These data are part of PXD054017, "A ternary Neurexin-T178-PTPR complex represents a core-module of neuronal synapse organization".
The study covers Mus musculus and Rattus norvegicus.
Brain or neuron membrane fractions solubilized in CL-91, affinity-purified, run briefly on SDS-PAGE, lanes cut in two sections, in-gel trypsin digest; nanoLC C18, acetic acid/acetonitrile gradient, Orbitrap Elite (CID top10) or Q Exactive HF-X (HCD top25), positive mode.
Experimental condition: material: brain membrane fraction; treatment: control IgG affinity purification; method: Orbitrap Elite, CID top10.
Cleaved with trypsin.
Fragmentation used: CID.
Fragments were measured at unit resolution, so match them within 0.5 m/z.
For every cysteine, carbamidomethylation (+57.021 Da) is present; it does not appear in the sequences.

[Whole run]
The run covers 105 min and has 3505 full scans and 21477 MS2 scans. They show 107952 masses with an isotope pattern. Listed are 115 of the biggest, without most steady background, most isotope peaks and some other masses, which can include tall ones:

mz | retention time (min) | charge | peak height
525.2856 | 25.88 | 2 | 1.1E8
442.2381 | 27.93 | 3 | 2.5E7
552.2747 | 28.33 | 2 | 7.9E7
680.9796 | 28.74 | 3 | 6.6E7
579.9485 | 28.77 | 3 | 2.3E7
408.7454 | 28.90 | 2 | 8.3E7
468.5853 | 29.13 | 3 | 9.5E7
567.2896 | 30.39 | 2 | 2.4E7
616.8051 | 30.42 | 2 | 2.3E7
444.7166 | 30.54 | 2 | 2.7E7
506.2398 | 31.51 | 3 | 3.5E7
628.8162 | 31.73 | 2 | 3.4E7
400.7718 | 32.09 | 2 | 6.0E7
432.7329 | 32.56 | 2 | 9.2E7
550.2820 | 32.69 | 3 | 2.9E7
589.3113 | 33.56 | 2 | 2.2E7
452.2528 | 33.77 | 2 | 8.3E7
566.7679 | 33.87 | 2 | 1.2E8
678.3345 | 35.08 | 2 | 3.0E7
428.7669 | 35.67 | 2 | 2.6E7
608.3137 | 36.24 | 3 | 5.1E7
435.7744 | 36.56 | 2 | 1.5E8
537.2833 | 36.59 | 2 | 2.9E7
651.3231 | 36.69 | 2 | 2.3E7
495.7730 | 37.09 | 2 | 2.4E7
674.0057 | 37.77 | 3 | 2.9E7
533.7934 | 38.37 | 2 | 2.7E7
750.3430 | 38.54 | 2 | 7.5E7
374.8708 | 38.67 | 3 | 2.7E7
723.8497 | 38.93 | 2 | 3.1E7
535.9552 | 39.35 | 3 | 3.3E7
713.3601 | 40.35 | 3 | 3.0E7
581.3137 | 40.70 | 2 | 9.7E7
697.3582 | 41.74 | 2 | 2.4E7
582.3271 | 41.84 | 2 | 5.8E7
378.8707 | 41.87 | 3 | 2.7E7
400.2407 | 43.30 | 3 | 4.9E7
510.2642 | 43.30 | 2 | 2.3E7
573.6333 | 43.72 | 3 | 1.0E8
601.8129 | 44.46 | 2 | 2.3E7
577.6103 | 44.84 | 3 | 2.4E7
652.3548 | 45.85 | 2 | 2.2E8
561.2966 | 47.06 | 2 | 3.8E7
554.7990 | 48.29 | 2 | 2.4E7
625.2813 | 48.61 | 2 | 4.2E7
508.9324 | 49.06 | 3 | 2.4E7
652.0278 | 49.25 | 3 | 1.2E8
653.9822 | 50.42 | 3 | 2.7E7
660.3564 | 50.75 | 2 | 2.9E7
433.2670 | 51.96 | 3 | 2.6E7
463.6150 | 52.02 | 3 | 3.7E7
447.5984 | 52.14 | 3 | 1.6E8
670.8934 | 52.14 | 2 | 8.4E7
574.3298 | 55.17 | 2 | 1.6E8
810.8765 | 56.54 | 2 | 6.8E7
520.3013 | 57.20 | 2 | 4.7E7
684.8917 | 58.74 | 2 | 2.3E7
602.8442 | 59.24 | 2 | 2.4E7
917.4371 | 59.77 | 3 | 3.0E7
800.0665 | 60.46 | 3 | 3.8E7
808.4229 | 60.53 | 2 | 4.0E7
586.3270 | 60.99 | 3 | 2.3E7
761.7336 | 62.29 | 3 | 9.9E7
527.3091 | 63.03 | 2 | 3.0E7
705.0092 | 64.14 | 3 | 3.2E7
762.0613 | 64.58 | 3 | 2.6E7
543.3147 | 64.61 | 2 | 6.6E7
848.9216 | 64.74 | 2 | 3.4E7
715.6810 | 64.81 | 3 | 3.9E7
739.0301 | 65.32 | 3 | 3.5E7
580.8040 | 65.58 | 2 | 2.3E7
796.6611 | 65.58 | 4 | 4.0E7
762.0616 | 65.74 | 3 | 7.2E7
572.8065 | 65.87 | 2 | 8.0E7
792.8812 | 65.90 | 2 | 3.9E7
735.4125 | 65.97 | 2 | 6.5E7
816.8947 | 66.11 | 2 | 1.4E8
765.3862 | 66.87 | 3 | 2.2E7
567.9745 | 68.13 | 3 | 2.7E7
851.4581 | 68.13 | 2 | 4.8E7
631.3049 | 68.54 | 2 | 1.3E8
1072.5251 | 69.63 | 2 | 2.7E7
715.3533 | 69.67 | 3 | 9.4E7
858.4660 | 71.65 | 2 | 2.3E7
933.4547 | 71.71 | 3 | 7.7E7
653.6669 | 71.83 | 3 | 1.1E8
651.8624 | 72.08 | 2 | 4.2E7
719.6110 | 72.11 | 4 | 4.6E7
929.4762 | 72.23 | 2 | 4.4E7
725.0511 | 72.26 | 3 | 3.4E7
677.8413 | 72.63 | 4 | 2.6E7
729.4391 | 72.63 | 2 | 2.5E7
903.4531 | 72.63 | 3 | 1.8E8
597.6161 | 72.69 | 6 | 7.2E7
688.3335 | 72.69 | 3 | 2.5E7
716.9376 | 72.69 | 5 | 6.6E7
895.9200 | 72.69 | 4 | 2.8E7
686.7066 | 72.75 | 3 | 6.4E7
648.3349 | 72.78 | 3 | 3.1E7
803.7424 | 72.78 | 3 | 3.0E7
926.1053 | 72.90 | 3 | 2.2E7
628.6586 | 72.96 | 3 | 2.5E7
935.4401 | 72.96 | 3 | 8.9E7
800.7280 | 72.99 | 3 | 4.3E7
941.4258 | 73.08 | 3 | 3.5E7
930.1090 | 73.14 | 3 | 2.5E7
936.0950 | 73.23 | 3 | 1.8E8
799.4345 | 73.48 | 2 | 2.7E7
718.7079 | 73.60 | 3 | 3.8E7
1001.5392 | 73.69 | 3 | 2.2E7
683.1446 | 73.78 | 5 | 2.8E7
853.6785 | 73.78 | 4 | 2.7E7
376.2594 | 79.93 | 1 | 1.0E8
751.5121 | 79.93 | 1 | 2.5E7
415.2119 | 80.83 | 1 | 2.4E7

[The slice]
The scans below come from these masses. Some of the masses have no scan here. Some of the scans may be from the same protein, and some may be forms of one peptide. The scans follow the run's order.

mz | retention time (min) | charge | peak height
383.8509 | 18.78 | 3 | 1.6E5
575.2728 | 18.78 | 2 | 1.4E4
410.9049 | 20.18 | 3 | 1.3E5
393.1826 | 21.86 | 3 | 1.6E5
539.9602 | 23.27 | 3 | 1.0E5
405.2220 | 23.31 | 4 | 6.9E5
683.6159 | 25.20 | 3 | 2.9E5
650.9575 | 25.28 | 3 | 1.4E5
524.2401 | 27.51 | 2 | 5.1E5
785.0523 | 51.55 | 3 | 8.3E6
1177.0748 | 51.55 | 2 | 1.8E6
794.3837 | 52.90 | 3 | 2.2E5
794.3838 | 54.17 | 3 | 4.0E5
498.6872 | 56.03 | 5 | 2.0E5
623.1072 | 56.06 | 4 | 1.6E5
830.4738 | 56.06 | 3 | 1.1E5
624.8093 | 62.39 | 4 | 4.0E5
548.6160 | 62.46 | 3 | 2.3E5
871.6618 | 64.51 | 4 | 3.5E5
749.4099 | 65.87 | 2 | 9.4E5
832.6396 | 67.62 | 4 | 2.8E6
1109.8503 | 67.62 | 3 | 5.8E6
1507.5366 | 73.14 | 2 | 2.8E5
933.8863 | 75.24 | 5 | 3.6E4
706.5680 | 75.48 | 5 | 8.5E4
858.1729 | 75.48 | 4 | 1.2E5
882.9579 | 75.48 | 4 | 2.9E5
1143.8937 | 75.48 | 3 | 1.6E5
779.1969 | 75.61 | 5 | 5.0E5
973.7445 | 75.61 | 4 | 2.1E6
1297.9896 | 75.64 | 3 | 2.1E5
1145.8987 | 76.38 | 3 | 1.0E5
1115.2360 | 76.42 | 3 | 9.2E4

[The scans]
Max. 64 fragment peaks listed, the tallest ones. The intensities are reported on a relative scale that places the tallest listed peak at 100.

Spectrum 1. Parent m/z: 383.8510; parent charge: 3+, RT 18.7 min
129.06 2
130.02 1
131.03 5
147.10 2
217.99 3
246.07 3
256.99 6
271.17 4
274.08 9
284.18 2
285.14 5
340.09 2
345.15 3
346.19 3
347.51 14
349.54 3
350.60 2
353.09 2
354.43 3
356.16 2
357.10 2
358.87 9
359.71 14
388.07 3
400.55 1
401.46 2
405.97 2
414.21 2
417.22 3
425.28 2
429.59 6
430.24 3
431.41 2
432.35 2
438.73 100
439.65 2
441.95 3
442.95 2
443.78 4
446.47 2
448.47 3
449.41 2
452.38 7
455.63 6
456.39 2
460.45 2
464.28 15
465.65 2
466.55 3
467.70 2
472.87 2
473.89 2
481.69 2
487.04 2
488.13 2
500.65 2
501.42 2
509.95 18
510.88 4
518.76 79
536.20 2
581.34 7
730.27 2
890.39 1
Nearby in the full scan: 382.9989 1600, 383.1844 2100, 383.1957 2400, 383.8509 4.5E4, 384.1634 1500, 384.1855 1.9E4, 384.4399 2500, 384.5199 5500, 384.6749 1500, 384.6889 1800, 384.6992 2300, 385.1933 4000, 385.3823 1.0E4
First choice: LCTGHEYAAK
Certainty: near certain
Close rivals: n/a
Source protein: Calcium/calmodulin-dependent protein kinase type II subunit beta (Camk2b, P28652, Mus musculus)
Marked peaks: y1-H2O+ at 129.06 | a2+ at 246.07 | y3-H2O+ at 271.17 | b2+ at 274.08 | b5++ at 285.14 | y6++ at 359.71 | y8++ at 438.73 | y4+ at 452.38 | y9-H2O++ at 509.95 | y9++ at 518.76 | y5+ at 581.34

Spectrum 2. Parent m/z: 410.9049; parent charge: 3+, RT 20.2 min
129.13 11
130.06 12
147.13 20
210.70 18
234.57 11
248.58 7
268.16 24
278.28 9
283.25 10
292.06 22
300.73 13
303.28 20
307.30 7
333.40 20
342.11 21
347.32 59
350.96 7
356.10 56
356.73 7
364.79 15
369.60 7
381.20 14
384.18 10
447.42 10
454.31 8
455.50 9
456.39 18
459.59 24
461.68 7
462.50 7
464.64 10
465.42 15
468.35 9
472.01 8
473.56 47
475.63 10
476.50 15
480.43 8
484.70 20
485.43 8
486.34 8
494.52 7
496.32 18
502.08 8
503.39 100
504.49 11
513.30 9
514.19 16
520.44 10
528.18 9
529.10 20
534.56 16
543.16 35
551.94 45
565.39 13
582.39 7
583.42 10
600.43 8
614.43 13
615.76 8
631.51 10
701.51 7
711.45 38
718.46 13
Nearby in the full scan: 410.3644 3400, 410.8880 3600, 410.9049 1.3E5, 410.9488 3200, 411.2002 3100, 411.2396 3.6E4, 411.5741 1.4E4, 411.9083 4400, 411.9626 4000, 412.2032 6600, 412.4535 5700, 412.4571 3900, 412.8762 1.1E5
First choice: KRPMSQISGVK
Certainty: near certain
Close rivals: n/a
Source protein: 3',5'-cyclic-AMP phosphodiesterase 4D (Pde4d, Q01063, Mus musculus)
Marked peaks: y1-H2O+ at 129.13 | y1+ at 147.13 | b5++ at 300.73 | y3+ at 303.28 | y6-H2O++ at 307.30 | y7-H2O++ at 350.96 | b6++ at 364.79 | y9++ at 473.56 | b4-NH3+ at 496.32 | y5+ at 503.39 | y5+ isotope at 504.49 | b4+ at 513.30 | b10++ at 543.16 | y10++ at 551.94 | b5-H2O+ at 582.39 | b5+ at 600.43 | y6+ at 631.51 | y7-NH3+ at 701.51 | y7+ at 718.46

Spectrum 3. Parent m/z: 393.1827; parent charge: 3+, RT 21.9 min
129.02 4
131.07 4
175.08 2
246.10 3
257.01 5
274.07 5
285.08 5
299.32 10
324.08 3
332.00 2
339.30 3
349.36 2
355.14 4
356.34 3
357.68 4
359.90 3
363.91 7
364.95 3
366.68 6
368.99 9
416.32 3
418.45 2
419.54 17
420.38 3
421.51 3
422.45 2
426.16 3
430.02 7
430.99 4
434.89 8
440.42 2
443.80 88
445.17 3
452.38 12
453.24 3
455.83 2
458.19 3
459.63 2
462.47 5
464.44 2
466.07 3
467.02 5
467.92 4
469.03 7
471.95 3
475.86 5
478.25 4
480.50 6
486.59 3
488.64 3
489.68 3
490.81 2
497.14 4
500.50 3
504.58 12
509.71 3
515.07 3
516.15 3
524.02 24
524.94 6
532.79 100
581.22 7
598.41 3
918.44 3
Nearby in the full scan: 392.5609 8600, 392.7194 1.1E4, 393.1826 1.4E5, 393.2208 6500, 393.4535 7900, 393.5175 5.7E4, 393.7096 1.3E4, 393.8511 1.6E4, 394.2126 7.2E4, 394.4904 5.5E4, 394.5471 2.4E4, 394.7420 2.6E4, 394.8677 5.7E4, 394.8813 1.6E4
Against scan 1, this peptide measures about 28.00 Da heavier. The peaks in common include scan 1's b2+, y4+ and y5+. Moved by the same mass, divided by the ion's charge: that scan's b5++ to 299.32, y9++ to 532.79.
First choice: LCT(+27.99)GHEYAAK
Certainty: likely
Close rivals: n/a
Source protein: Calcium/calmodulin-dependent protein kinase type II subunit beta (Camk2b, P28652, Mus musculus), if the peptide is right
Marked peaks: a2+ at 246.10 | b2+ at 274.07 | b5++ at 299.32 | y8-H2O++ at 443.80 | y4+ at 452.38 | y4+ isotope at 453.24 | y9-H2O++ or y9-NH3++ at 524.02 | y9++ at 532.79 | y5+ at 581.22

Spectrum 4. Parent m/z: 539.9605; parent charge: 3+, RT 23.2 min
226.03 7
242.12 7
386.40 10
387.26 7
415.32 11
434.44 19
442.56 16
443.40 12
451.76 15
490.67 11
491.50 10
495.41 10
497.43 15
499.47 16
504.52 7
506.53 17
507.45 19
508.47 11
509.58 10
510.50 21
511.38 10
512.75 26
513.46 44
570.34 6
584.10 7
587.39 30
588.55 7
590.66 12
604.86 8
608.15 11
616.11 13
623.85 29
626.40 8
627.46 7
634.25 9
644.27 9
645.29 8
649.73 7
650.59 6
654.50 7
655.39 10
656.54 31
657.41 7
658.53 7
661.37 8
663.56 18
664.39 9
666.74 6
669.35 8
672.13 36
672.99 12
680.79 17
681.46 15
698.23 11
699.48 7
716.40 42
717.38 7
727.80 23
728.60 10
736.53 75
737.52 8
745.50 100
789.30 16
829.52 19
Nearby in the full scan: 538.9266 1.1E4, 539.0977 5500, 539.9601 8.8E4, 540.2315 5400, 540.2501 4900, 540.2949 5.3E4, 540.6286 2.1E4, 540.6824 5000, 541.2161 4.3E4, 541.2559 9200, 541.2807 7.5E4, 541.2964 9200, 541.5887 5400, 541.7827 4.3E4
First choice: GKSLDQCAEILQKK
Certainty: very likely
Close rivals: n/a
Source protein: Zinc finger CCCH-type with G patch domain-containing protein (Zgpat, Q8VDM1, Mus musculus)
Marked peaks: y7++ at 415.32 | b9++ or y8++ at 495.41 | b12++ at 672.13 | b13++ at 736.53 | b7+ at 789.30 | y7+ at 829.52

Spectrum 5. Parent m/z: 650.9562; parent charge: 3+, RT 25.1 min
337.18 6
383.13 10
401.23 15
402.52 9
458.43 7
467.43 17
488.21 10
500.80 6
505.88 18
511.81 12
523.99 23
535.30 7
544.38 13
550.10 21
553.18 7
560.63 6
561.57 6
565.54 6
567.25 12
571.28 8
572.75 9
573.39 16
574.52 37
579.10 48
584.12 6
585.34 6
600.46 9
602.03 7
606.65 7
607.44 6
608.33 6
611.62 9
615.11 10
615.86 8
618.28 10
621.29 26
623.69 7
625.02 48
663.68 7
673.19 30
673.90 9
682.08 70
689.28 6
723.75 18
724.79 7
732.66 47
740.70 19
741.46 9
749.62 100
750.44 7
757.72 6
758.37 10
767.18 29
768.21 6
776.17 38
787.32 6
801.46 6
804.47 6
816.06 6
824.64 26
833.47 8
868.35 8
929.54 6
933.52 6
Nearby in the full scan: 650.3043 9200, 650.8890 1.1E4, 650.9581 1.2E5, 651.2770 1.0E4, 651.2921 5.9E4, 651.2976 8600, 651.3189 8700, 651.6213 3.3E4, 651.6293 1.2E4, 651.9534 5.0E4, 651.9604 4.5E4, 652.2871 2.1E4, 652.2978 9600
First choice: ESSD(-18.01)STNTTIEDEDAKAR
Certainty: long shot
Close rivals: ESS(-18.01)DSTNTTIEDEDAKAR (long shot); E(-18.01)SSDSTNTTIEDEDAKAR (long shot); ESSDSTNTT(-18.01)IEDEDAKAR (long shot)
The doubt is over which residue is modified.
Source protein: Calcium/calmodulin-dependent protein kinase type II subunit beta (Camk2b, P28652, Mus musculus), if the peptide is right
Marked peaks (top candidate): b4-H2O+ at 383.13 | b4+ at 401.23 | y8++ at 467.43 | b5+ at 488.21 | y9++ at 523.99 | y15+++ at 550.10 | b6-H2O+ at 571.28 | y10++ or b11++ at 574.52 | y16+++ at 579.10 | y11++ at 625.02 | y12++ at 682.08 | y6+ at 689.28 | y13++ at 732.66 | y14++ at 776.17 | y15++ at 824.64 | y8+ at 933.52

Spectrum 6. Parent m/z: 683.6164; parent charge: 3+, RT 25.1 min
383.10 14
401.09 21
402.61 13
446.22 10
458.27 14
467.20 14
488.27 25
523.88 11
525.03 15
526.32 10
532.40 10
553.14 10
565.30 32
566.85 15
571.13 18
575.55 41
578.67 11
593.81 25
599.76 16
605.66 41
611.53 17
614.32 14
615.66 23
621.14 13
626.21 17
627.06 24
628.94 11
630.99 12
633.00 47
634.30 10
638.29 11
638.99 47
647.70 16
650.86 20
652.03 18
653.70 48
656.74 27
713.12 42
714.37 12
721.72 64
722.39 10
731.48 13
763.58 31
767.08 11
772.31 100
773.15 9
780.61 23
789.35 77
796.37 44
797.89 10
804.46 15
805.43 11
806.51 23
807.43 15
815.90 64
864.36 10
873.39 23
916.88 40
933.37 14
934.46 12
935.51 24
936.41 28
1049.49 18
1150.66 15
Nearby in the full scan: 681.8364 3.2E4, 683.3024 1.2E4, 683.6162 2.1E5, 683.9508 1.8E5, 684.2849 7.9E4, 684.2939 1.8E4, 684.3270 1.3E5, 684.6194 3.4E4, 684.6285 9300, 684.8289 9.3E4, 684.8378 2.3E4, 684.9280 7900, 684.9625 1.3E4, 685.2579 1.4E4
First choice: ESSDSTNTT(+79.97)IEDEDAKAR
Certainty: very likely
Close rivals: n/a
Source protein: Calcium/calmodulin-dependent protein kinase type II subunit beta (Camk2b, P28652, Mus musculus)
Marked peaks: b4-H2O+ at 401.09 | y9++ at 523.88 | y10-H3PO4++ at 565.30 | y10++ or b11-H2O++ at 614.32 | y12++ at 721.72 | y14-H3PO4++ at 767.08 | y13++ at 772.31 | b15-H3PO4++ at 789.35 | y7+ at 804.46 | y14++ at 815.90 | y15++ at 873.39 | y16++ at 916.88 | y8+ at 933.37

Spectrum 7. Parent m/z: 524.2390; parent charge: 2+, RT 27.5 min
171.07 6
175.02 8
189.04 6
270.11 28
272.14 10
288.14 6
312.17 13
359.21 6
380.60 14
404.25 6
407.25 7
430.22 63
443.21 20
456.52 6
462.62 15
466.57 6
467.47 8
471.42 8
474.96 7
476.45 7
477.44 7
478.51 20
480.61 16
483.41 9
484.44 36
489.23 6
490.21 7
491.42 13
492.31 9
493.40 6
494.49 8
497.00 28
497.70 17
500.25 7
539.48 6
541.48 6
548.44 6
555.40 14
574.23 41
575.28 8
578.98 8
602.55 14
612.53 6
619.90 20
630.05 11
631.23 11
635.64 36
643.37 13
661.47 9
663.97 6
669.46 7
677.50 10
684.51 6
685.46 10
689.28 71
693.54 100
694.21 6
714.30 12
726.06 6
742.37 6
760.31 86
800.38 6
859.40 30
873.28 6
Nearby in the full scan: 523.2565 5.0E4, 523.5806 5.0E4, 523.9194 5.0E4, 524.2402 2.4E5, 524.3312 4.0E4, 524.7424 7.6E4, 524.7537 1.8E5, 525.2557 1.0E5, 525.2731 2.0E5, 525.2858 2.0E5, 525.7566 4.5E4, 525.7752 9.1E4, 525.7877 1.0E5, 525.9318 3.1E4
First choice: STVAS(+27.99)MMHR
Certainty: very likely
Close rivals: n/a
Source protein: Calcium/calmodulin-dependent protein kinase type II subunit beta (Camk2b, P28652, Mus musculus) (or a close relative)
Marked peaks: b2-H2O+ at 171.07 | y1+ at 175.02 | b2+ at 189.04 | b3-H2O+ at 270.11 | b3+ at 288.14 | y2+ at 312.17 | b4+ at 359.21 | y6++ at 380.60 | y7++ at 430.22 | y3+ at 443.21 | y4+ at 574.23 | y4+ isotope at 575.28 | y5+ at 689.28 | y6-H2O+ at 742.37 | y6+ at 760.31 | y7+ at 859.40 | b8+ at 873.28

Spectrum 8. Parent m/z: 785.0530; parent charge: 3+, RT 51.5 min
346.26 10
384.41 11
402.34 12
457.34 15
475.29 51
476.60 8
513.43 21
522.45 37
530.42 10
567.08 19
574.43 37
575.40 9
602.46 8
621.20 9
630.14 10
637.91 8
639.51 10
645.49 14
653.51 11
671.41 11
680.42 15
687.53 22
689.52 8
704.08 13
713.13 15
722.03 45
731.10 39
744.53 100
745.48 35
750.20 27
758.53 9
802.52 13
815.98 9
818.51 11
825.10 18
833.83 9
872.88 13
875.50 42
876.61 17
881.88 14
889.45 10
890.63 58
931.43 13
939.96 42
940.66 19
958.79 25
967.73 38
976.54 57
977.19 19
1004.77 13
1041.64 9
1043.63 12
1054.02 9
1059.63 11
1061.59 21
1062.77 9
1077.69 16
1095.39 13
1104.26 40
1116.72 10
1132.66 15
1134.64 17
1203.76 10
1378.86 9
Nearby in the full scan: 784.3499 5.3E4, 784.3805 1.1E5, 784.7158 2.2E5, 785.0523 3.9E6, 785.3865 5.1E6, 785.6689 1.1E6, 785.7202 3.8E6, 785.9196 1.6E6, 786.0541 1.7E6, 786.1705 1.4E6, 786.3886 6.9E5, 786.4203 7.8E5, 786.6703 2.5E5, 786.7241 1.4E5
First choice: QTTAPATMSTAASGTTMGLVEQAK
Certainty: near certain
Close rivals: n/a
Source protein: Calcium/calmodulin-dependent protein kinase type II subunit beta (Camk2b, P28652, Mus musculus)
Marked peaks: y3+ at 346.26 | b4+ at 402.34 | y4-H2O+ at 457.34 | y4+ at 475.29 | b12++ at 567.08 | y5+ at 574.43 | y5+ isotope at 575.40 | b7-H2O+ at 653.51 | b7+ at 671.41 | b15-H2O++ at 680.42 | y6+ at 687.53 | b15++ at 689.52 | b16-H2O++ at 731.10 | y7+ at 744.53 | y7+ isotope at 745.48 | b8+ at 802.52 | b18-H2O++ at 825.10 | y8+ at 875.50 | y8+ isotope at 876.61 | b9+ at 889.45 | b19++ at 890.63 | b20++ at 939.96 | y20-H2O++ at 967.73 | y9+ or y20++ at 976.54 | b21++ at 1004.77 | b11-H2O+ at 1043.63 | y10-H2O+ or b22-H2O++ at 1059.63 | b11+ at 1061.59 | y10+ at 1077.69 | b23++ at 1104.26 | b12+ at 1132.66 | y11+ at 1134.64

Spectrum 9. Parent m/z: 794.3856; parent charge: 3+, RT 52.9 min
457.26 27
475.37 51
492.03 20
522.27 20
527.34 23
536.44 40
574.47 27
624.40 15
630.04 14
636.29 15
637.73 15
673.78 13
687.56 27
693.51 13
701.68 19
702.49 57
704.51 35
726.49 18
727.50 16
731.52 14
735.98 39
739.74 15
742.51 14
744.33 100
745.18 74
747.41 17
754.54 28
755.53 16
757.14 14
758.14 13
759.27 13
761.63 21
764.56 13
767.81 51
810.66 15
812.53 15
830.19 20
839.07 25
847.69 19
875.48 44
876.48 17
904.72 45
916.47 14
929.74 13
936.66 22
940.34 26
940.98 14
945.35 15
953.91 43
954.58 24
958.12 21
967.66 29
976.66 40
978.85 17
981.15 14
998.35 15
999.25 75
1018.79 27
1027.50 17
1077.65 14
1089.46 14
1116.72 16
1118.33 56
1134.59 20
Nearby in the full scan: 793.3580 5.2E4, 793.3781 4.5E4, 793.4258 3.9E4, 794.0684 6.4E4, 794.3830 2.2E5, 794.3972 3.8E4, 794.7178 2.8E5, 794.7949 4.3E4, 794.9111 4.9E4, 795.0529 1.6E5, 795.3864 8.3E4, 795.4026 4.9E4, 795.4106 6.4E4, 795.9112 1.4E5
Relative to scan 8, the neutral mass is about 28.00 Da heavier. Shared peaks include that scan's y4+, y5+, y6+, y8+, y10+ and y11+. Moved by the same mass, divided by the ion's charge: that scan's b19++ to 904.72, b20++ to 953.91, b21++ to 1018.79, b23++ to 1118.33.
First choice: (+27.99)-QTTAPATMSTAASGTTMGLVEQAK
Certainty: toss-up
Close rivals: QT(+27.99)TAPATMSTAASGTTMGLVEQAK (long shot); QTT(+27.99)APATMSTAASGTTMGLVEQAK (long shot); QTTAPAT(+27.99)MSTAASGTTMGLVEQAK (long shot)
The doubt is over which residue is modified.
Source protein: Calcium/calmodulin-dependent protein kinase type II subunit beta (Camk2b, P28652, Mus musculus), if the peptide is right
Marked peaks (top candidate): y4+ at 475.37 | b5+ at 527.34 | y5+ at 574.47 | b13++ at 624.40 | y6+ at 687.56 | y7-H2O+ at 726.49 | b17-H2O++ at 810.66 | b8-H2O+ at 812.53 | y8+ at 875.48 | y8+ isotope at 876.48 | b19++ at 904.72 | b20++ at 953.91 | y9+ at 976.66 | b21++ at 1018.79 | y10+ at 1077.65 | y11-H2O+ at 1116.72 | b23++ at 1118.33 | y11+ at 1134.59

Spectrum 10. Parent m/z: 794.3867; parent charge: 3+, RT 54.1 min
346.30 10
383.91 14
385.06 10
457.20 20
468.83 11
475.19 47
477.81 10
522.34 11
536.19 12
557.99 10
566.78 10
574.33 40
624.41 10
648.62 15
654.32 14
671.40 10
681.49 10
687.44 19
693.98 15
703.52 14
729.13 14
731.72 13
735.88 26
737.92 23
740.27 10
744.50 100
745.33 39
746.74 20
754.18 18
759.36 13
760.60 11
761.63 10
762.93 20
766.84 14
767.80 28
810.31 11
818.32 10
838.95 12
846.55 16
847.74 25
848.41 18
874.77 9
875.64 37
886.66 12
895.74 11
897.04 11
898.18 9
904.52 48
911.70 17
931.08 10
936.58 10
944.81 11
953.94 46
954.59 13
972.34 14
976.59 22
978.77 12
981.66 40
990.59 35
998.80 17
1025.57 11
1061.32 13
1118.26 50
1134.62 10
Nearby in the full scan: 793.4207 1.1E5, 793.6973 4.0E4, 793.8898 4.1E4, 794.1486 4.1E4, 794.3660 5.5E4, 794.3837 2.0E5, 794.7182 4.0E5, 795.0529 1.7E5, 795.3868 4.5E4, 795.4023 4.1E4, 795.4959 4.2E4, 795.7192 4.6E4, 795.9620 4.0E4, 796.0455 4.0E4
Relative to scan 8, this peptide measures about 28.00 Da heavier. The peaks in common include that scan's b12++, y3+, y4+, y5+, y6+, y7+, y8+ and y11+. Moved by the same mass, divided by the ion's charge: that scan's b15++ to 703.52, b19++ to 904.52, b20++ to 953.94, b23++ to 1118.26.
First choice: QTTAPATMSTAAS(+27.99)GTTMGLVEQAK
Certainty: likely
Close rivals: QTTAPATMSTAASGT(+27.99)TMGLVEQAK (long shot); QTTAPATMST(+27.99)AASGTTMGLVEQAK (long shot)
The doubt is over which residue is modified.
Source protein: Calcium/calmodulin-dependent protein kinase type II subunit beta (Camk2b, P28652, Mus musculus)
Marked peaks (top candidate): y3+ at 346.30 | y4+ at 475.19 | b12++ at 566.78 | y5+ at 574.33 | b13++ at 624.41 | b7+ at 671.40 | y6+ at 687.44 | b15++ at 703.52 | y7+ at 744.50 | y7+ isotope at 745.33 | b16++ at 754.18 | y8+ at 875.64 | b19++ at 904.52 | b20++ at 953.94 | y9+ at 976.59 | y20-H2O++ at 981.66 | b10+ or y20++ at 990.59 | b23++ at 1118.26 | y11+ at 1134.62

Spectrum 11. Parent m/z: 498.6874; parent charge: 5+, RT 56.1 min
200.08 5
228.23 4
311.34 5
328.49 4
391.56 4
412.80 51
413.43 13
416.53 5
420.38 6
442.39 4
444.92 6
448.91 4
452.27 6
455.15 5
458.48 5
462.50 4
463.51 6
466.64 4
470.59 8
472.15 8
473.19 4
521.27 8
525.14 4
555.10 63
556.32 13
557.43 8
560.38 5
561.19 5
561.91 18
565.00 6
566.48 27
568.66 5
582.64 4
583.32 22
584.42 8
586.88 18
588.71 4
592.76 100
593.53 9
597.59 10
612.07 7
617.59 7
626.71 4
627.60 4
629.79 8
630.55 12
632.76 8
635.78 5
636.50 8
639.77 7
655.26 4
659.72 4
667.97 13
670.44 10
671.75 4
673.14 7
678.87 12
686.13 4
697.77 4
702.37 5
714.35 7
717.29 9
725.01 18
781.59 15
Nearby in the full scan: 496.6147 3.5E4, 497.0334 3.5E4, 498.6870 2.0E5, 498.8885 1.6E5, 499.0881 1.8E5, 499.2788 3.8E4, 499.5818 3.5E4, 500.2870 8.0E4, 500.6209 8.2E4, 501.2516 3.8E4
First choice: NLINQMLTINPAKRITAHEALK
Certainty: near certain
Close rivals: n/a
Source protein: Calcium/calmodulin-dependent protein kinase type II subunit beta (Camk2b, P28652, Mus musculus)
Marked peaks: b2+ at 228.23 | y11+++ at 413.43 | b4+ at 455.15 | b9++ or y14+++ at 521.27 | y15+++ at 555.10 | b5+ at 583.32 | b5+ isotope at 584.42 | y16+++ at 592.76 | y5+ at 597.59 | y17+++ at 636.50 | y12++ at 667.97 | b6+ at 714.35 | y19+++ or b13-H2O++ at 717.29 | y13++ at 725.01 | y14++ at 781.59

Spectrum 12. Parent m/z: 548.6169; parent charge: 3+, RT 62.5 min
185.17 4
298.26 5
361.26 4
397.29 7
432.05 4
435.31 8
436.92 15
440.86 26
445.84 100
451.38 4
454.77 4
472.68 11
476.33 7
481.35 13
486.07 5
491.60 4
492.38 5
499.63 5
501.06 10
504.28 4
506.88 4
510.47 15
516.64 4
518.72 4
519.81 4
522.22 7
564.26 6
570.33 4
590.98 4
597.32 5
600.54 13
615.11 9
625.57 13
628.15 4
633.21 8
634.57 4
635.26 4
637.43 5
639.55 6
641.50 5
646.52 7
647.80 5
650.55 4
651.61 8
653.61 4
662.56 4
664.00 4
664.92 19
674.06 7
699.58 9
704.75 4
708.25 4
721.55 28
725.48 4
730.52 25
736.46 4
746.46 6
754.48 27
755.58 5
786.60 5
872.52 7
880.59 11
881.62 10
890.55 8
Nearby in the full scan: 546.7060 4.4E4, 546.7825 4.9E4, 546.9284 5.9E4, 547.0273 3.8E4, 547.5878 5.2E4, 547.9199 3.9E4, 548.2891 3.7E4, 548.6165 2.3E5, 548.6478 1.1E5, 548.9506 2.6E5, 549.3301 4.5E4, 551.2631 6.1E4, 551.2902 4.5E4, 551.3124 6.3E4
First choice: AILVDLEPGTMDS(+27.99)VR
Certainty: likely
Close rivals: AILVDLEPGT(+27.99)MDSVR (long shot)
The doubt is over which residue is modified.
Source protein: Tubulin beta-2A chain (Tubb2a, Q7TMM9, Mus musculus) (or a close relative), if the peptide is right
Marked peaks (top candidate): b2+ at 185.17 | b3+ at 298.26 | y8-H2O++ at 436.92 | y8++ at 445.84 | y4+ at 504.28 | y9++ at 510.47 | b6+ at 625.57 | y5+ at 635.26 | y12-H2O++ at 664.92 | y12++ at 674.06 | y13-H2O++ at 721.55 | y13++ at 730.52 | b7+ at 754.48 | b7+ isotope at 755.58

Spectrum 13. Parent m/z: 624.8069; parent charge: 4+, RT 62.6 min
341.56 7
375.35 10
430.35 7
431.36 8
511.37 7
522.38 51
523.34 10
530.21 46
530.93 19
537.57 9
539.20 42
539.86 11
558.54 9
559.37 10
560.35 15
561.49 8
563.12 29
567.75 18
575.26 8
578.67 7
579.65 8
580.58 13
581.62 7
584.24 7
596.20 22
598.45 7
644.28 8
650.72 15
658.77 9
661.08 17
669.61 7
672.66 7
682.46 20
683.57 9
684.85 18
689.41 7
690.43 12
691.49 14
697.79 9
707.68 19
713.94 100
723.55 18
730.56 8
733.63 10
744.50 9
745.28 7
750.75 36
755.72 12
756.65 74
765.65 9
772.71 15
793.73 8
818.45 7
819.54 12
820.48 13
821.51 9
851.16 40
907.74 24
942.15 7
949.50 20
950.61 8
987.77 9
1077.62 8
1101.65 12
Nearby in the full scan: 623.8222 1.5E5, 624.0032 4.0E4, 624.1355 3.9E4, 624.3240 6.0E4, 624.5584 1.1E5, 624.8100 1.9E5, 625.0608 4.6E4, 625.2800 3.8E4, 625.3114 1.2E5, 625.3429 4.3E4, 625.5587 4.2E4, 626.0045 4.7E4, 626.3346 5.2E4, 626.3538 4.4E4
First choice: DLQSAEKEEQ(+0.98)EKLGDICFSLR
Certainty: toss-up
Close rivals: DLQSAEKEEQEKLGDICFSLR via the M+1 peak (toss-up)
The 1 Da shift has two readings: isotope or deamidation.
Source protein: Synaptotagmin-1 (Syt1, P46096, Mus musculus)
Marked peaks (top candidate): y3+ at 375.35 | y4+ at 522.38 | y4+ isotope at 523.34 | b10++ at 580.58 | b6+ at 644.28 | y11++ at 669.61 | y5+ at 682.46 | y5+ isotope at 683.57 | a7+ at 744.50 | b13++ at 765.65 | b15++ at 851.16 | y8-H2O+ at 949.50 | y8-H2O+ isotope at 950.61

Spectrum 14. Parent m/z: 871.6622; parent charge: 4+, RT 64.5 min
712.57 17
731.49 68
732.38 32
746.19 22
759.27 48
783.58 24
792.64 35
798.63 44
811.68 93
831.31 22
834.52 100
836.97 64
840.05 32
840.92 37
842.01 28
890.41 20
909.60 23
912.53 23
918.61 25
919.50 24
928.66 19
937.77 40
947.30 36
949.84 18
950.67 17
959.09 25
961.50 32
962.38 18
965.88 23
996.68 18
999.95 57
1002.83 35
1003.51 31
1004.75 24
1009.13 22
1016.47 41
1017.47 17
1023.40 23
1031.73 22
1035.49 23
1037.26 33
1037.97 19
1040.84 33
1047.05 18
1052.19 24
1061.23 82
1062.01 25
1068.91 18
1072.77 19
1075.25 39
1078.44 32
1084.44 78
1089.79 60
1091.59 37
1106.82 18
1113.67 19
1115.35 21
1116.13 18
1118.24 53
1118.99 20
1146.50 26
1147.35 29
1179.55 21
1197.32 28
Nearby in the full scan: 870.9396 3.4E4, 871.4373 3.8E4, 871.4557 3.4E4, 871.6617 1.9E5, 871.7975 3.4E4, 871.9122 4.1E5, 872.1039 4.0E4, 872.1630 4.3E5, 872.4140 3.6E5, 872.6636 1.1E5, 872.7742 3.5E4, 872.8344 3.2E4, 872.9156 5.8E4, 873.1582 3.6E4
First choice: KESESCDCLQGFQLTHSLGGGTGS(+27.99)GMGTLLISK
Certainty: long shot
Close rivals: KESESCDCLQGFQLTHSLGGGTGSGMGTLLIS(+27.99)K (long shot); KESESCDCLQGFQLTHSLGGGTGSGMGT(+27.99)LLISK (long shot)
The doubt is over which residue is modified.
Source protein: Tubulin beta-2A chain (Tubb2a, Q7TMM9, Mus musculus) (or a close relative), if the peptide is right
Marked peaks (top candidate): y7+ at 731.49 | y7+ isotope at 732.38 | b18++ at 1061.23 | b19++ at 1089.79 | y11+ at 1091.59 | b20++ at 1118.24 | b21++ at 1146.50 | b22++ at 1197.32

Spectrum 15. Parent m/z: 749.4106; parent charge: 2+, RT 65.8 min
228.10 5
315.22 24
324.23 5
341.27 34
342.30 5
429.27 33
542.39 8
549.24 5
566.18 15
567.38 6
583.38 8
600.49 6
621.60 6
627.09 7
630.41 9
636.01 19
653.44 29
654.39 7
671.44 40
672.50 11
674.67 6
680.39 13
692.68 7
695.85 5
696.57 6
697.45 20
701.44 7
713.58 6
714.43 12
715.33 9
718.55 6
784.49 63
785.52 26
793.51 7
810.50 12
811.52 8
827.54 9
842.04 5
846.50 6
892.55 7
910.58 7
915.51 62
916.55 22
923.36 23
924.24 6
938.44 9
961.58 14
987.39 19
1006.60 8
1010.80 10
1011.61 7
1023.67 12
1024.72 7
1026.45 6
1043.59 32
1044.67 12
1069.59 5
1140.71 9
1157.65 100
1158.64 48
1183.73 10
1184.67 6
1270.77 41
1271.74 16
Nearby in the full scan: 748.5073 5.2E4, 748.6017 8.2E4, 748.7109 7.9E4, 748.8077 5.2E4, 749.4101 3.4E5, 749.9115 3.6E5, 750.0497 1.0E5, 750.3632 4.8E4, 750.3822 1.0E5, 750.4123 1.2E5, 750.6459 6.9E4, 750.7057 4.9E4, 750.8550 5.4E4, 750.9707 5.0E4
Against scan 11, the neutral mass is about 991.59 Da lighter. Shared peaks include scan 11's b2+, b5+ and b6+.
First choice: NLINQMLT(+27.99)INPAK
Certainty: very likely
Close rivals: n/a
Source protein: Calcium/calmodulin-dependent protein kinase type II subunit beta (Camk2b, P28652, Mus musculus) (or a close relative)
Marked peaks: b2+ at 228.10 | y3+ at 315.22 | b3-NH3+ at 324.23 | b3+ at 341.27 | y4+ at 429.27 | y5+ at 542.39 | b5+ at 583.38 | y11++ at 636.01 | y6-H2O+ at 653.44 | y6+ at 671.44 | y6+ isotope at 672.50 | b6-NH3+ at 697.45 | b6+ at 714.43 | y7+ at 784.49 | y7+ isotope at 785.52 | b7-NH3+ at 810.50 | b7-NH3+ isotope at 811.52 | b7+ at 827.54 | y8+ at 915.51 | y8+ isotope at 916.55 | b8-H2O+ at 938.44 | y9+ at 1043.59 | y9+ isotope at 1044.67 | b9+ at 1069.59 | y10-NH3+ at 1140.71 | y10+ at 1157.65 | y10+ isotope at 1158.64 | b10+ at 1183.73 | b10+ isotope at 1184.67 | y11+ at 1270.77 | y11+ isotope at 1271.74

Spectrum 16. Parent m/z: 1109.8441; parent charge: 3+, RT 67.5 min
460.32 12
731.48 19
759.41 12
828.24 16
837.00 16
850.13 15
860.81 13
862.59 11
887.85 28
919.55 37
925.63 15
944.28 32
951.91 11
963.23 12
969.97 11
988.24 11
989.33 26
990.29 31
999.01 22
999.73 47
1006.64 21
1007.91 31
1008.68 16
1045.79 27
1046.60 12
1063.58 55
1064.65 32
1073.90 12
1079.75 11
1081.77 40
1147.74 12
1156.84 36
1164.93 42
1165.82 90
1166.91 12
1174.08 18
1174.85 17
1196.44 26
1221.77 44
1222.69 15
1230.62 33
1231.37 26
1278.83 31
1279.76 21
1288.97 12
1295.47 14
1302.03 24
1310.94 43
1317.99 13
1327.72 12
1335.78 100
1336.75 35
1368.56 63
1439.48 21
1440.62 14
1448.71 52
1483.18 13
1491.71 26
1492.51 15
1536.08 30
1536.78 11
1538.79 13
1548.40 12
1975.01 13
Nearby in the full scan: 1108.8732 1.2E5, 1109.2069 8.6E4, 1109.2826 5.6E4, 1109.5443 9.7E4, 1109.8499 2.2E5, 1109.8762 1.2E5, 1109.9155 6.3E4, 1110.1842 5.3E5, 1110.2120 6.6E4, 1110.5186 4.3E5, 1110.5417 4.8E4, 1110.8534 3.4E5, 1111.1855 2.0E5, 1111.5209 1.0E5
First choice: ESESCDCLQGFQLTHSLGGGTGSGMGTLLISK
Certainty: very likely
Close rivals: n/a
Source protein: Tubulin beta-2A chain (Tubb2a, Q7TMM9, Mus musculus) (or a close relative)
Marked peaks: y4+ at 460.32 | y7+ at 731.48 | y18++ at 837.00 | y8+ at 862.59 | y19++ at 887.85 | y9+ at 919.55 | y20++ at 944.28 | b17-H2O++ at 988.24 | y10+ at 1006.64 | y21++ at 1007.91 | y11+ at 1063.58 | y11+ isotope at 1064.65 | y22++ at 1081.77 | y12-NH3+ at 1147.74 | y12+ at 1164.93 | y24++ at 1174.08 | y13+ at 1221.77 | y13+ isotope at 1222.69 | y25++ at 1230.62 | y14+ at 1278.83 | y14+ isotope at 1279.76 | b11-H2O+ at 1295.47 | y26++ at 1310.94 | b26++ at 1327.72 | y15+ at 1335.78 | y15+ isotope at 1336.75 | y27++ at 1368.56 | y28-H2O++ at 1439.48 | y17+ at 1536.08 | b13-H2O+ at 1536.78 | b30-H2O++ at 1538.79 | b17-H2O+ at 1975.01

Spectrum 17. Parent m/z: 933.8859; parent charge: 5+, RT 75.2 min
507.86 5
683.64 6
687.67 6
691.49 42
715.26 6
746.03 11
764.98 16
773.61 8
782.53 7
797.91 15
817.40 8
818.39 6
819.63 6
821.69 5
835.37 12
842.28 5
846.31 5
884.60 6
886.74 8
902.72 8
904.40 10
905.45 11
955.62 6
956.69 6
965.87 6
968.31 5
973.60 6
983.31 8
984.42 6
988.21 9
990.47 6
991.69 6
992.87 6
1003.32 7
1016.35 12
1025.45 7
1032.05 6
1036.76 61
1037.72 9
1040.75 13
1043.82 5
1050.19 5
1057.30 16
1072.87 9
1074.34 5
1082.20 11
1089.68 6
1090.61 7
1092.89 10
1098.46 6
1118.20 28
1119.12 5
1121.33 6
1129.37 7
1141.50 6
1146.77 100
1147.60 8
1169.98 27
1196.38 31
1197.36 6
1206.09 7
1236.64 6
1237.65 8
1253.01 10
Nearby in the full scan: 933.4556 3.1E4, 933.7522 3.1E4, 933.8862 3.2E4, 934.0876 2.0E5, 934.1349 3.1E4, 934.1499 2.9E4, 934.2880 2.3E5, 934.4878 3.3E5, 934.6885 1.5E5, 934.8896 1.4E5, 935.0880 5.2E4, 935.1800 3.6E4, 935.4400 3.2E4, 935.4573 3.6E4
First choice: EAYGKPVDIWACGVILYILLVGYPPFWDEDQHKLYQQIK
Certainty: very likely
Close rivals: n/a
Source protein: Calcium/calmodulin-dependent protein kinase type II subunit beta (Camk2b, P28652, Mus musculus)
Marked peaks: y19+++ at 797.91 | b9+ at 973.60 | y15++ at 988.21 | y16++ at 1036.76 | y25+++ or y8-NH3+ at 1040.75 | y27+++ at 1092.89 | y17++ at 1118.20 | y18++ at 1146.77 | y29+++ at 1169.98 | y19++ at 1196.38 | y20++ at 1253.01

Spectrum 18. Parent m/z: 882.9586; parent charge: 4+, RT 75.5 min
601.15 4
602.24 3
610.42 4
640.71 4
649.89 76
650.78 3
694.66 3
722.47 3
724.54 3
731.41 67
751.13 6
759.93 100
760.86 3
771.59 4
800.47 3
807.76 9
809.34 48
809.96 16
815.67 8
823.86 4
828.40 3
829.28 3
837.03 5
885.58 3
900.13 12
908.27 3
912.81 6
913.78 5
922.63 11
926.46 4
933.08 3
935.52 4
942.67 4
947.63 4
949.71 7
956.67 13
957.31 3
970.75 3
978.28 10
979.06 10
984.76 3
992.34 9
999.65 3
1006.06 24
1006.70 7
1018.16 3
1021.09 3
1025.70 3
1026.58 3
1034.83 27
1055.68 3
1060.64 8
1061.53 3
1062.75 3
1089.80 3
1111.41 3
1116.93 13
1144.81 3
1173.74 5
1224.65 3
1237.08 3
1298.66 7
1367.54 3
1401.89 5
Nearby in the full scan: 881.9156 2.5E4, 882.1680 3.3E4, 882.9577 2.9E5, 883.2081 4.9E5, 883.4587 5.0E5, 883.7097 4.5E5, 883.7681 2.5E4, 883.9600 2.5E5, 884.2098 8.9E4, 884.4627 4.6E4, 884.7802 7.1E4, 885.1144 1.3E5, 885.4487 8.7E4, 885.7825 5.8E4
First choice: GKPVDIWACGVILYILLVGYPPFWDEDQHK
Certainty: near certain
Close rivals: n/a
Source protein: Calcium/calmodulin-dependent protein kinase type II subunit beta (Camk2b, P28652, Mus musculus) (or a close relative)
Marked peaks: b6+ at 610.42 | y10++ at 649.89 | y11++ at 731.41 | y12++ at 759.93 | y13++ at 809.34 | b16++ at 900.13 | y15++ at 922.63 | b17++ at 956.67 | y7+ at 957.31 | b18++ at 1006.06 | b19++ at 1034.83 | y17++ at 1060.64 | y18++ at 1116.93 | y19++ at 1173.74 | y10+ at 1298.66

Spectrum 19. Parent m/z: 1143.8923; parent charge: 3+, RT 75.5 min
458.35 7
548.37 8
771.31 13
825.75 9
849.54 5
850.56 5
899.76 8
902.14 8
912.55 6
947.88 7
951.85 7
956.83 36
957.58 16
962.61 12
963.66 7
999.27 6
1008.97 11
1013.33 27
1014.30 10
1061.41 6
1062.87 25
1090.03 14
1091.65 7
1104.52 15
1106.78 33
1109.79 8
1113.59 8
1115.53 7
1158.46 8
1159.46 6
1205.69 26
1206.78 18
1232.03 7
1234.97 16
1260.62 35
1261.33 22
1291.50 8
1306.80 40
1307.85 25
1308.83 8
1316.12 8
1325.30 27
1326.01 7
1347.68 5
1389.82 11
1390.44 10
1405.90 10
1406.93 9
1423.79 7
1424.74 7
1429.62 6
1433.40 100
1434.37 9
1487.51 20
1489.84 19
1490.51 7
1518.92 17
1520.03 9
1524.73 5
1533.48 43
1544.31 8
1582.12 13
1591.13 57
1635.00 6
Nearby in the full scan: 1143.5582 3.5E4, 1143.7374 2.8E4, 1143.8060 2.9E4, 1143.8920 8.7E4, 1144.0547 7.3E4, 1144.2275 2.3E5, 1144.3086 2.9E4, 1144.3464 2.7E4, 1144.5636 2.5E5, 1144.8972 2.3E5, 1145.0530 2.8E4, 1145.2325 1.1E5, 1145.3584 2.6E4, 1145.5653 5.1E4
First choice: LHDSISEEGFHYLVFDLVTGGELFEDIVAR plus a sodium ion in place of a proton (+21.982 Da), site not determined
Certainty: very likely
Close rivals: n/a
Source protein: Calcium/calmodulin-dependent protein kinase type II subunit beta (Camk2b, P28652, Mus musculus) (or a close relative)
Marked peaks: y4+ at 458.35 | b5-H2O+ at 548.37 | y7+ at 849.54 | y16++ at 902.14 | y17++ at 951.85 | b16++ at 956.83 | y8+ at 962.61 | y8+ isotope at 963.66 | y18-H2O++ at 999.27 | b17++ at 1013.33 | b18++ at 1062.87 | y19++ at 1090.03 | y9+ at 1091.65 | b10+ at 1115.53 | y20++ at 1158.46 | y11+ at 1205.69 | y11+ isotope at 1206.78 | y21++ at 1232.03 | b22++ at 1234.97 | y22++ at 1260.62 | b23++ at 1291.50 | y12+ at 1306.80 | y12+ isotope at 1307.85 | y13+ at 1405.90 | y13+ isotope at 1406.93 | y25-H2O++ at 1423.79 | b25++ at 1429.62 | y14+ at 1518.92 | y14+ isotope at 1520.03

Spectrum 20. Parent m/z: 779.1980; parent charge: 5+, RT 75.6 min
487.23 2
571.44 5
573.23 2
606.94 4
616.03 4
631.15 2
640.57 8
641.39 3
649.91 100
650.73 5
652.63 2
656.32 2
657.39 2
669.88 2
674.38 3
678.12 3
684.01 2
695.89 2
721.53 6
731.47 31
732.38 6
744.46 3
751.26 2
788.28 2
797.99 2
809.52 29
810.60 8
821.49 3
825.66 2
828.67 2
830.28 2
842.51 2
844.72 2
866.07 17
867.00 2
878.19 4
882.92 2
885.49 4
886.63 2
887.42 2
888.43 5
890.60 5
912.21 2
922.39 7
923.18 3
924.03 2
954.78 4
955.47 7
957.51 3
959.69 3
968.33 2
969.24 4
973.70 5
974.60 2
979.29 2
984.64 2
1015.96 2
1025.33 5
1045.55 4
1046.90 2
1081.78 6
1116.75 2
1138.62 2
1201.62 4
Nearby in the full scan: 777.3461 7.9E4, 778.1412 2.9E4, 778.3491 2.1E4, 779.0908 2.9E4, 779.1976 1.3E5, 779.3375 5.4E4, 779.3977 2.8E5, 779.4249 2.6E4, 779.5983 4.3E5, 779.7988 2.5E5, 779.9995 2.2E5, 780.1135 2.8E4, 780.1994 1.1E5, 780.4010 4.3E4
Compared with scan 18, the neutral mass is about 363.15 Da heavier. The peaks in common include that scan's y7+, y10++, y11++ and y13++.
First choice: EAYGKPVDIWACGVILYILLVGYPPFWDEDQHK
Certainty: very likely
Close rivals: n/a
Source protein: Calcium/calmodulin-dependent protein kinase type II subunit beta (Camk2b, P28652, Mus musculus)
Marked peaks: y10++ at 649.91 | y5+ at 656.32 | y11++ at 731.47 | y13++ at 809.52 | y14++ at 866.07 | b9-H2O+ at 955.47 | y7+ at 957.51 | y9+ at 1201.62

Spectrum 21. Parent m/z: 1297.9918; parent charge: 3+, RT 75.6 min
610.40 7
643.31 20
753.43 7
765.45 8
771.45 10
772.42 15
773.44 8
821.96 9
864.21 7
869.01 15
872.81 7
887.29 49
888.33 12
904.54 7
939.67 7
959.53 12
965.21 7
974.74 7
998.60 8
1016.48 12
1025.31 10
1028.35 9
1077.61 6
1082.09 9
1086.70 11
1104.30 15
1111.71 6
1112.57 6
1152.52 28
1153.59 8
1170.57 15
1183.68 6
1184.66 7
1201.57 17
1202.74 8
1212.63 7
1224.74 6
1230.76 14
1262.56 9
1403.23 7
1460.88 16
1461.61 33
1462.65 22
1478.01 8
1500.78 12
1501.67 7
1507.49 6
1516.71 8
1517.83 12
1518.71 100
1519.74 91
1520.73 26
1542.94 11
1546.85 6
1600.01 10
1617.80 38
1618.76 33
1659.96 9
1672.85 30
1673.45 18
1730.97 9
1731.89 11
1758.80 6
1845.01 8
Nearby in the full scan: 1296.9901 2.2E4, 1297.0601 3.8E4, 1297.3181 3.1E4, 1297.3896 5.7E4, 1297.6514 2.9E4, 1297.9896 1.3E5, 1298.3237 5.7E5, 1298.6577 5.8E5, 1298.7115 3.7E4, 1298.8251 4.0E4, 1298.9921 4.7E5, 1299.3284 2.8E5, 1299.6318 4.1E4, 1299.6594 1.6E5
First choice: EAYGKPVDIWACGVILYILLVGYPPFWDEDQHK
Certainty: very likely
Close rivals: n/a
Source protein: Calcium/calmodulin-dependent protein kinase type II subunit beta (Camk2b, P28652, Mus musculus)
Marked peaks: y6-H2O+ at 753.43 | y6+ at 771.45 | b16++ at 887.29 | b17-H2O++ at 959.53 | b18++ at 1025.31 | y8+ at 1104.30 | y9-H2O+ at 1183.68 | y9-NH3+ at 1184.66 | y9+ at 1201.57 | y9+ isotope at 1202.74 | b11-H2O+ at 1212.63 | b11+ at 1230.76 | y11+ at 1461.61 | y11+ isotope at 1462.65 | y12-H2O+ at 1500.78 | y25++ at 1516.71 | y12+ at 1518.71 | y12+ isotope at 1519.74 | b14+ at 1546.85 | y13+ at 1617.80 | y13+ isotope at 1618.76 | b15+ at 1659.96 | y14+ at 1730.97 | b30-H2O++ at 1731.89

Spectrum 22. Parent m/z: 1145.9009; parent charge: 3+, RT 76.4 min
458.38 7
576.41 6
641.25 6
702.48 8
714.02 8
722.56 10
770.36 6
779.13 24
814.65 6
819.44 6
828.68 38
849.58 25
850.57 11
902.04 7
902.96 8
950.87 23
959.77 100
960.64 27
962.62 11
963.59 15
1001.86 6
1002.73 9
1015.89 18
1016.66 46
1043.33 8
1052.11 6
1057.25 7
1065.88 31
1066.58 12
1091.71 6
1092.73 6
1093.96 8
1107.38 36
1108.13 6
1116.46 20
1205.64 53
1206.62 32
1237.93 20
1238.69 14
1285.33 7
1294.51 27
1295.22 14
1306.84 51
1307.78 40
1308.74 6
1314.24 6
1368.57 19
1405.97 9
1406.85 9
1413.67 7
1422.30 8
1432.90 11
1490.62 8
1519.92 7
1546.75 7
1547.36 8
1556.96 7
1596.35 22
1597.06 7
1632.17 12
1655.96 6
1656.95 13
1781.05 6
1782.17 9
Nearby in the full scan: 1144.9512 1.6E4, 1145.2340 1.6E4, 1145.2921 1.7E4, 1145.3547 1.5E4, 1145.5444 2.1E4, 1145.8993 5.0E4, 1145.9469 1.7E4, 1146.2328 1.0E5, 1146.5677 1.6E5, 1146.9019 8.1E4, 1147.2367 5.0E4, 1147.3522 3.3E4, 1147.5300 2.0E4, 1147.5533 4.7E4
First choice: LHDS(+27.99)ISEEGFHYLVFDLVTGGELFEDIVAR
Certainty: long shot
Close rivals: (+27.99)-LHDSISEEGFHYLVFDLVTGGELFEDIVAR (long shot); LHDSIS(+27.99)EEGFHYLVFDLVTGGELFEDIVAR (long shot)
The doubt is over which residue is modified.
Source protein: Calcium/calmodulin-dependent protein kinase type II subunit beta (Camk2b, P28652, Mus musculus) (or a close relative), if the peptide is right
Marked peaks (top candidate): y4+ at 458.38 | b5-H2O+ at 576.41 | y6+ at 702.48 | b12++ at 722.56 | b13++ at 779.13 | b14++ at 828.68 | y7+ at 849.58 | y7+ isotope at 850.57 | b15++ at 902.04 | b16-H2O++ at 950.87 | b16++ at 959.77 | y8+ at 962.62 | b17++ at 1015.89 | b18++ at 1065.88 | y9+ at 1091.71 | b19-H2O++ at 1107.38 | b19++ at 1116.46 | y11+ at 1205.64 | y11+ isotope at 1206.62 | b22++ at 1237.93 | b23-H2O++ at 1285.33 | b23++ at 1294.51 | y12+ at 1306.84 | y12+ isotope at 1307.78 | y13+ at 1405.97 | y13+ isotope at 1406.85 | b13+ at 1556.96 | b14+ at 1655.96 | y16+ at 1781.05

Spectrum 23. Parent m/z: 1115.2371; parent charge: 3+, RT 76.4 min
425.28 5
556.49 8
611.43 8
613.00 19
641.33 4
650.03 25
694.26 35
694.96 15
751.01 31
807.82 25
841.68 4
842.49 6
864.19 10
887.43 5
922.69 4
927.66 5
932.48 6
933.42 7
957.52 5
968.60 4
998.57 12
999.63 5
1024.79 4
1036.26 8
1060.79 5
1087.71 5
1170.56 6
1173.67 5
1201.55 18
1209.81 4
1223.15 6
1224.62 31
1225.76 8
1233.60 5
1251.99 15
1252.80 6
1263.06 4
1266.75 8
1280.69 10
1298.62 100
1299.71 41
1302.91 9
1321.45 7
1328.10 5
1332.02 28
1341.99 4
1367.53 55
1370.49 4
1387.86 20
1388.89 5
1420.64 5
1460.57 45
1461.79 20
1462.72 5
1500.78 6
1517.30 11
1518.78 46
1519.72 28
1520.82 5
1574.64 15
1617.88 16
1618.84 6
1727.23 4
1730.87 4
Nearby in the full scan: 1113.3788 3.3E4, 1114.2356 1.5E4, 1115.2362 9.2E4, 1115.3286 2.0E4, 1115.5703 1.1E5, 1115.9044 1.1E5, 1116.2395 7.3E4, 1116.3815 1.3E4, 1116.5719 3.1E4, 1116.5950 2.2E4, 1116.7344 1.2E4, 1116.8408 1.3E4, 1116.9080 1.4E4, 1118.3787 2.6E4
Against scan 18, this peptide measures about 185.12 Da lighter. Shared peaks include scan 18's y7+, y10+, y10++, y15++, y17++ and y19++. Shifted by that mass, divided by the ion's charge: that scan's b6+ to 425.28 (b4+ here), b16++ to 807.82 (b14++ here), b17++ to 864.19 (b15++ here).
First choice: PVDIWACGVILYILLVGYPPFWDEDQHK
Certainty: near certain
Close rivals: n/a
Source protein: Calcium/calmodulin-dependent protein kinase type II subunit beta (Camk2b, P28652, Mus musculus) (or a close relative)
Marked peaks: b4+ at 425.28 | b5+ at 611.43 | b11++ at 613.00 | y10++ at 650.03 | b13++ at 751.01 | b14++ at 807.82 | b7+ at 842.49 | b15++ at 864.19 | y15++ at 922.69 | y7+ at 957.52 | b9+ at 998.57 | b9+ isotope at 999.63 | y17++ at 1060.79 | y19++ at 1173.67 | y9+ at 1201.55 | y20++ at 1223.15 | b11+ at 1224.62 | b11+ isotope at 1225.76 | y21++ at 1251.99 | y10-H2O+ at 1280.69 | y10+ at 1298.62 | y10+ isotope at 1299.71 | y22++ at 1332.02 | y23++ at 1367.53 | b12+ at 1387.86 | b12+ isotope at 1388.89 | y24++ at 1460.57 | y12+ at 1518.78 | y12+ isotope at 1519.72 | y26++ at 1574.64 | y13+ at 1617.88 | y13+ isotope at 1618.84 | b15+ at 1727.23 | y14+ at 1730.87

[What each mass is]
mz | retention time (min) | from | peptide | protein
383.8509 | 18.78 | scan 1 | LCTGHEYAAK | Camk2b
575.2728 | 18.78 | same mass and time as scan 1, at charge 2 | LCTGHEYAAK | Camk2b
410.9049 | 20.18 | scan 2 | KRPMSQISGVK | Pde4d
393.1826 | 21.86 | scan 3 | LCT(+27.99)GHEYAAK (uncertain) | Camk2b, if the peptide is right
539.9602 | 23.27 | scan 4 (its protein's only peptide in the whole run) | GKSLDQCAEILQKK | Zgpat (rests on one peptide)
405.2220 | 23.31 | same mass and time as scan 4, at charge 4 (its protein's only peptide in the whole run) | GKSLDQCAEILQKK | Zgpat (rests on one peptide)
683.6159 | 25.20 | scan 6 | ESSDSTNTT(+79.97)IEDEDAKAR | Camk2b
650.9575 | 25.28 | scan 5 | ESSD(-18.01)STNTTIEDEDAKAR (only a guess) | Camk2b, if the peptide is right
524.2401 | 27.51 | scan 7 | STVAS(+27.99)MMHR | Camk2b (or a close relative)
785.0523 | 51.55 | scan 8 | QTTAPATMSTAASGTTMGLVEQAK | Camk2b
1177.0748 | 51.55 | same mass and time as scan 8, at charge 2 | QTTAPATMSTAASGTTMGLVEQAK | Camk2b
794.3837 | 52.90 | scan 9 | (+27.99)-QTTAPATMSTAASGTTMGLVEQAK (uncertain) | Camk2b, if the peptide is right
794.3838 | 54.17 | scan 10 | QTTAPATMSTAAS(+27.99)GTTMGLVEQAK (site uncertain) | Camk2b
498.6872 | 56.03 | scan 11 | NLINQMLTINPAKRITAHEALK | Camk2b
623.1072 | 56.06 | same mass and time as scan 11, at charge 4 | NLINQMLTINPAKRITAHEALK | Camk2b
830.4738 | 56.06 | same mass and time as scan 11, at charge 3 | NLINQMLTINPAKRITAHEALK | Camk2b
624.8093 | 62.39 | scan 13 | DLQSAEKEEQ(+0.98)EKLGDICFSLR (uncertain) | Syt1
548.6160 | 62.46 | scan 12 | AILVDLEPGTMDS(+27.99)VR (uncertain) | Tubb2a (or a close relative), if the peptide is right
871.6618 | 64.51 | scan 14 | KESESCDCLQGFQLTHSLGGGTGS(+27.99)GMGTLLISK (only a guess) | Tubb2a (or a close relative), if the peptide is right
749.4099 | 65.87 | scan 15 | NLINQMLT(+27.99)INPAK | Camk2b (or a close relative)
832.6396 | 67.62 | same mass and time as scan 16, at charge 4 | ESESCDCLQGFQLTHSLGGGTGSGMGTLLISK | Tubb2a (or a close relative)
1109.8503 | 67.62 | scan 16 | ESESCDCLQGFQLTHSLGGGTGSGMGTLLISK | Tubb2a (or a close relative)
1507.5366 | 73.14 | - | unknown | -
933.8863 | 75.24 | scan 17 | EAYGKPVDIWACGVILYILLVGYPPFWDEDQHKLYQQIK | Camk2b
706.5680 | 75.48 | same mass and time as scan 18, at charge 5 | GKPVDIWACGVILYILLVGYPPFWDEDQHK | Camk2b (or a close relative)
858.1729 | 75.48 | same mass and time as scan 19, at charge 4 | LHDSISEEGFHYLVFDLVTGGELFEDIVAR with a sodium ion in place of a proton (+21.982 Da); the site is not settled | Camk2b (or a close relative)
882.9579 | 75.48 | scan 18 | GKPVDIWACGVILYILLVGYPPFWDEDQHK | Camk2b (or a close relative)
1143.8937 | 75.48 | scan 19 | LHDSISEEGFHYLVFDLVTGGELFEDIVAR with a sodium ion in place of a proton (+21.982 Da); the site is not settled | Camk2b (or a close relative)
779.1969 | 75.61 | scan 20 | EAYGKPVDIWACGVILYILLVGYPPFWDEDQHK | Camk2b
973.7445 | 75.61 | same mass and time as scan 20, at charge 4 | EAYGKPVDIWACGVILYILLVGYPPFWDEDQHK | Camk2b
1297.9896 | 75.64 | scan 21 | EAYGKPVDIWACGVILYILLVGYPPFWDEDQHK | Camk2b
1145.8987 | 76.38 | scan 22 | LHDS(+27.99)ISEEGFHYLVFDLVTGGELFEDIVAR (only a guess) | Camk2b (or a close relative), if the peptide is right
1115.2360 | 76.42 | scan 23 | PVDIWACGVILYILLVGYPPFWDEDQHK | Camk2b (or a close relative)

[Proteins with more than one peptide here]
- Scans 1, 6, 7, 8, 10, 11, 15, 17, 18, 19, 20, 21 and 23: 11 peptides of Calcium/calmodulin-dependent protein kinase type II subunit beta (Camk2b, P28652, Mus musculus). These scans cover residues 34-43, 76-105, 189-227, 247-268, 276-284, 319-342 and 393-410 of its 542 residues. 5 of the peptides could also come from a close relative. Scans 3, 5, 9 and 22 may belong here too.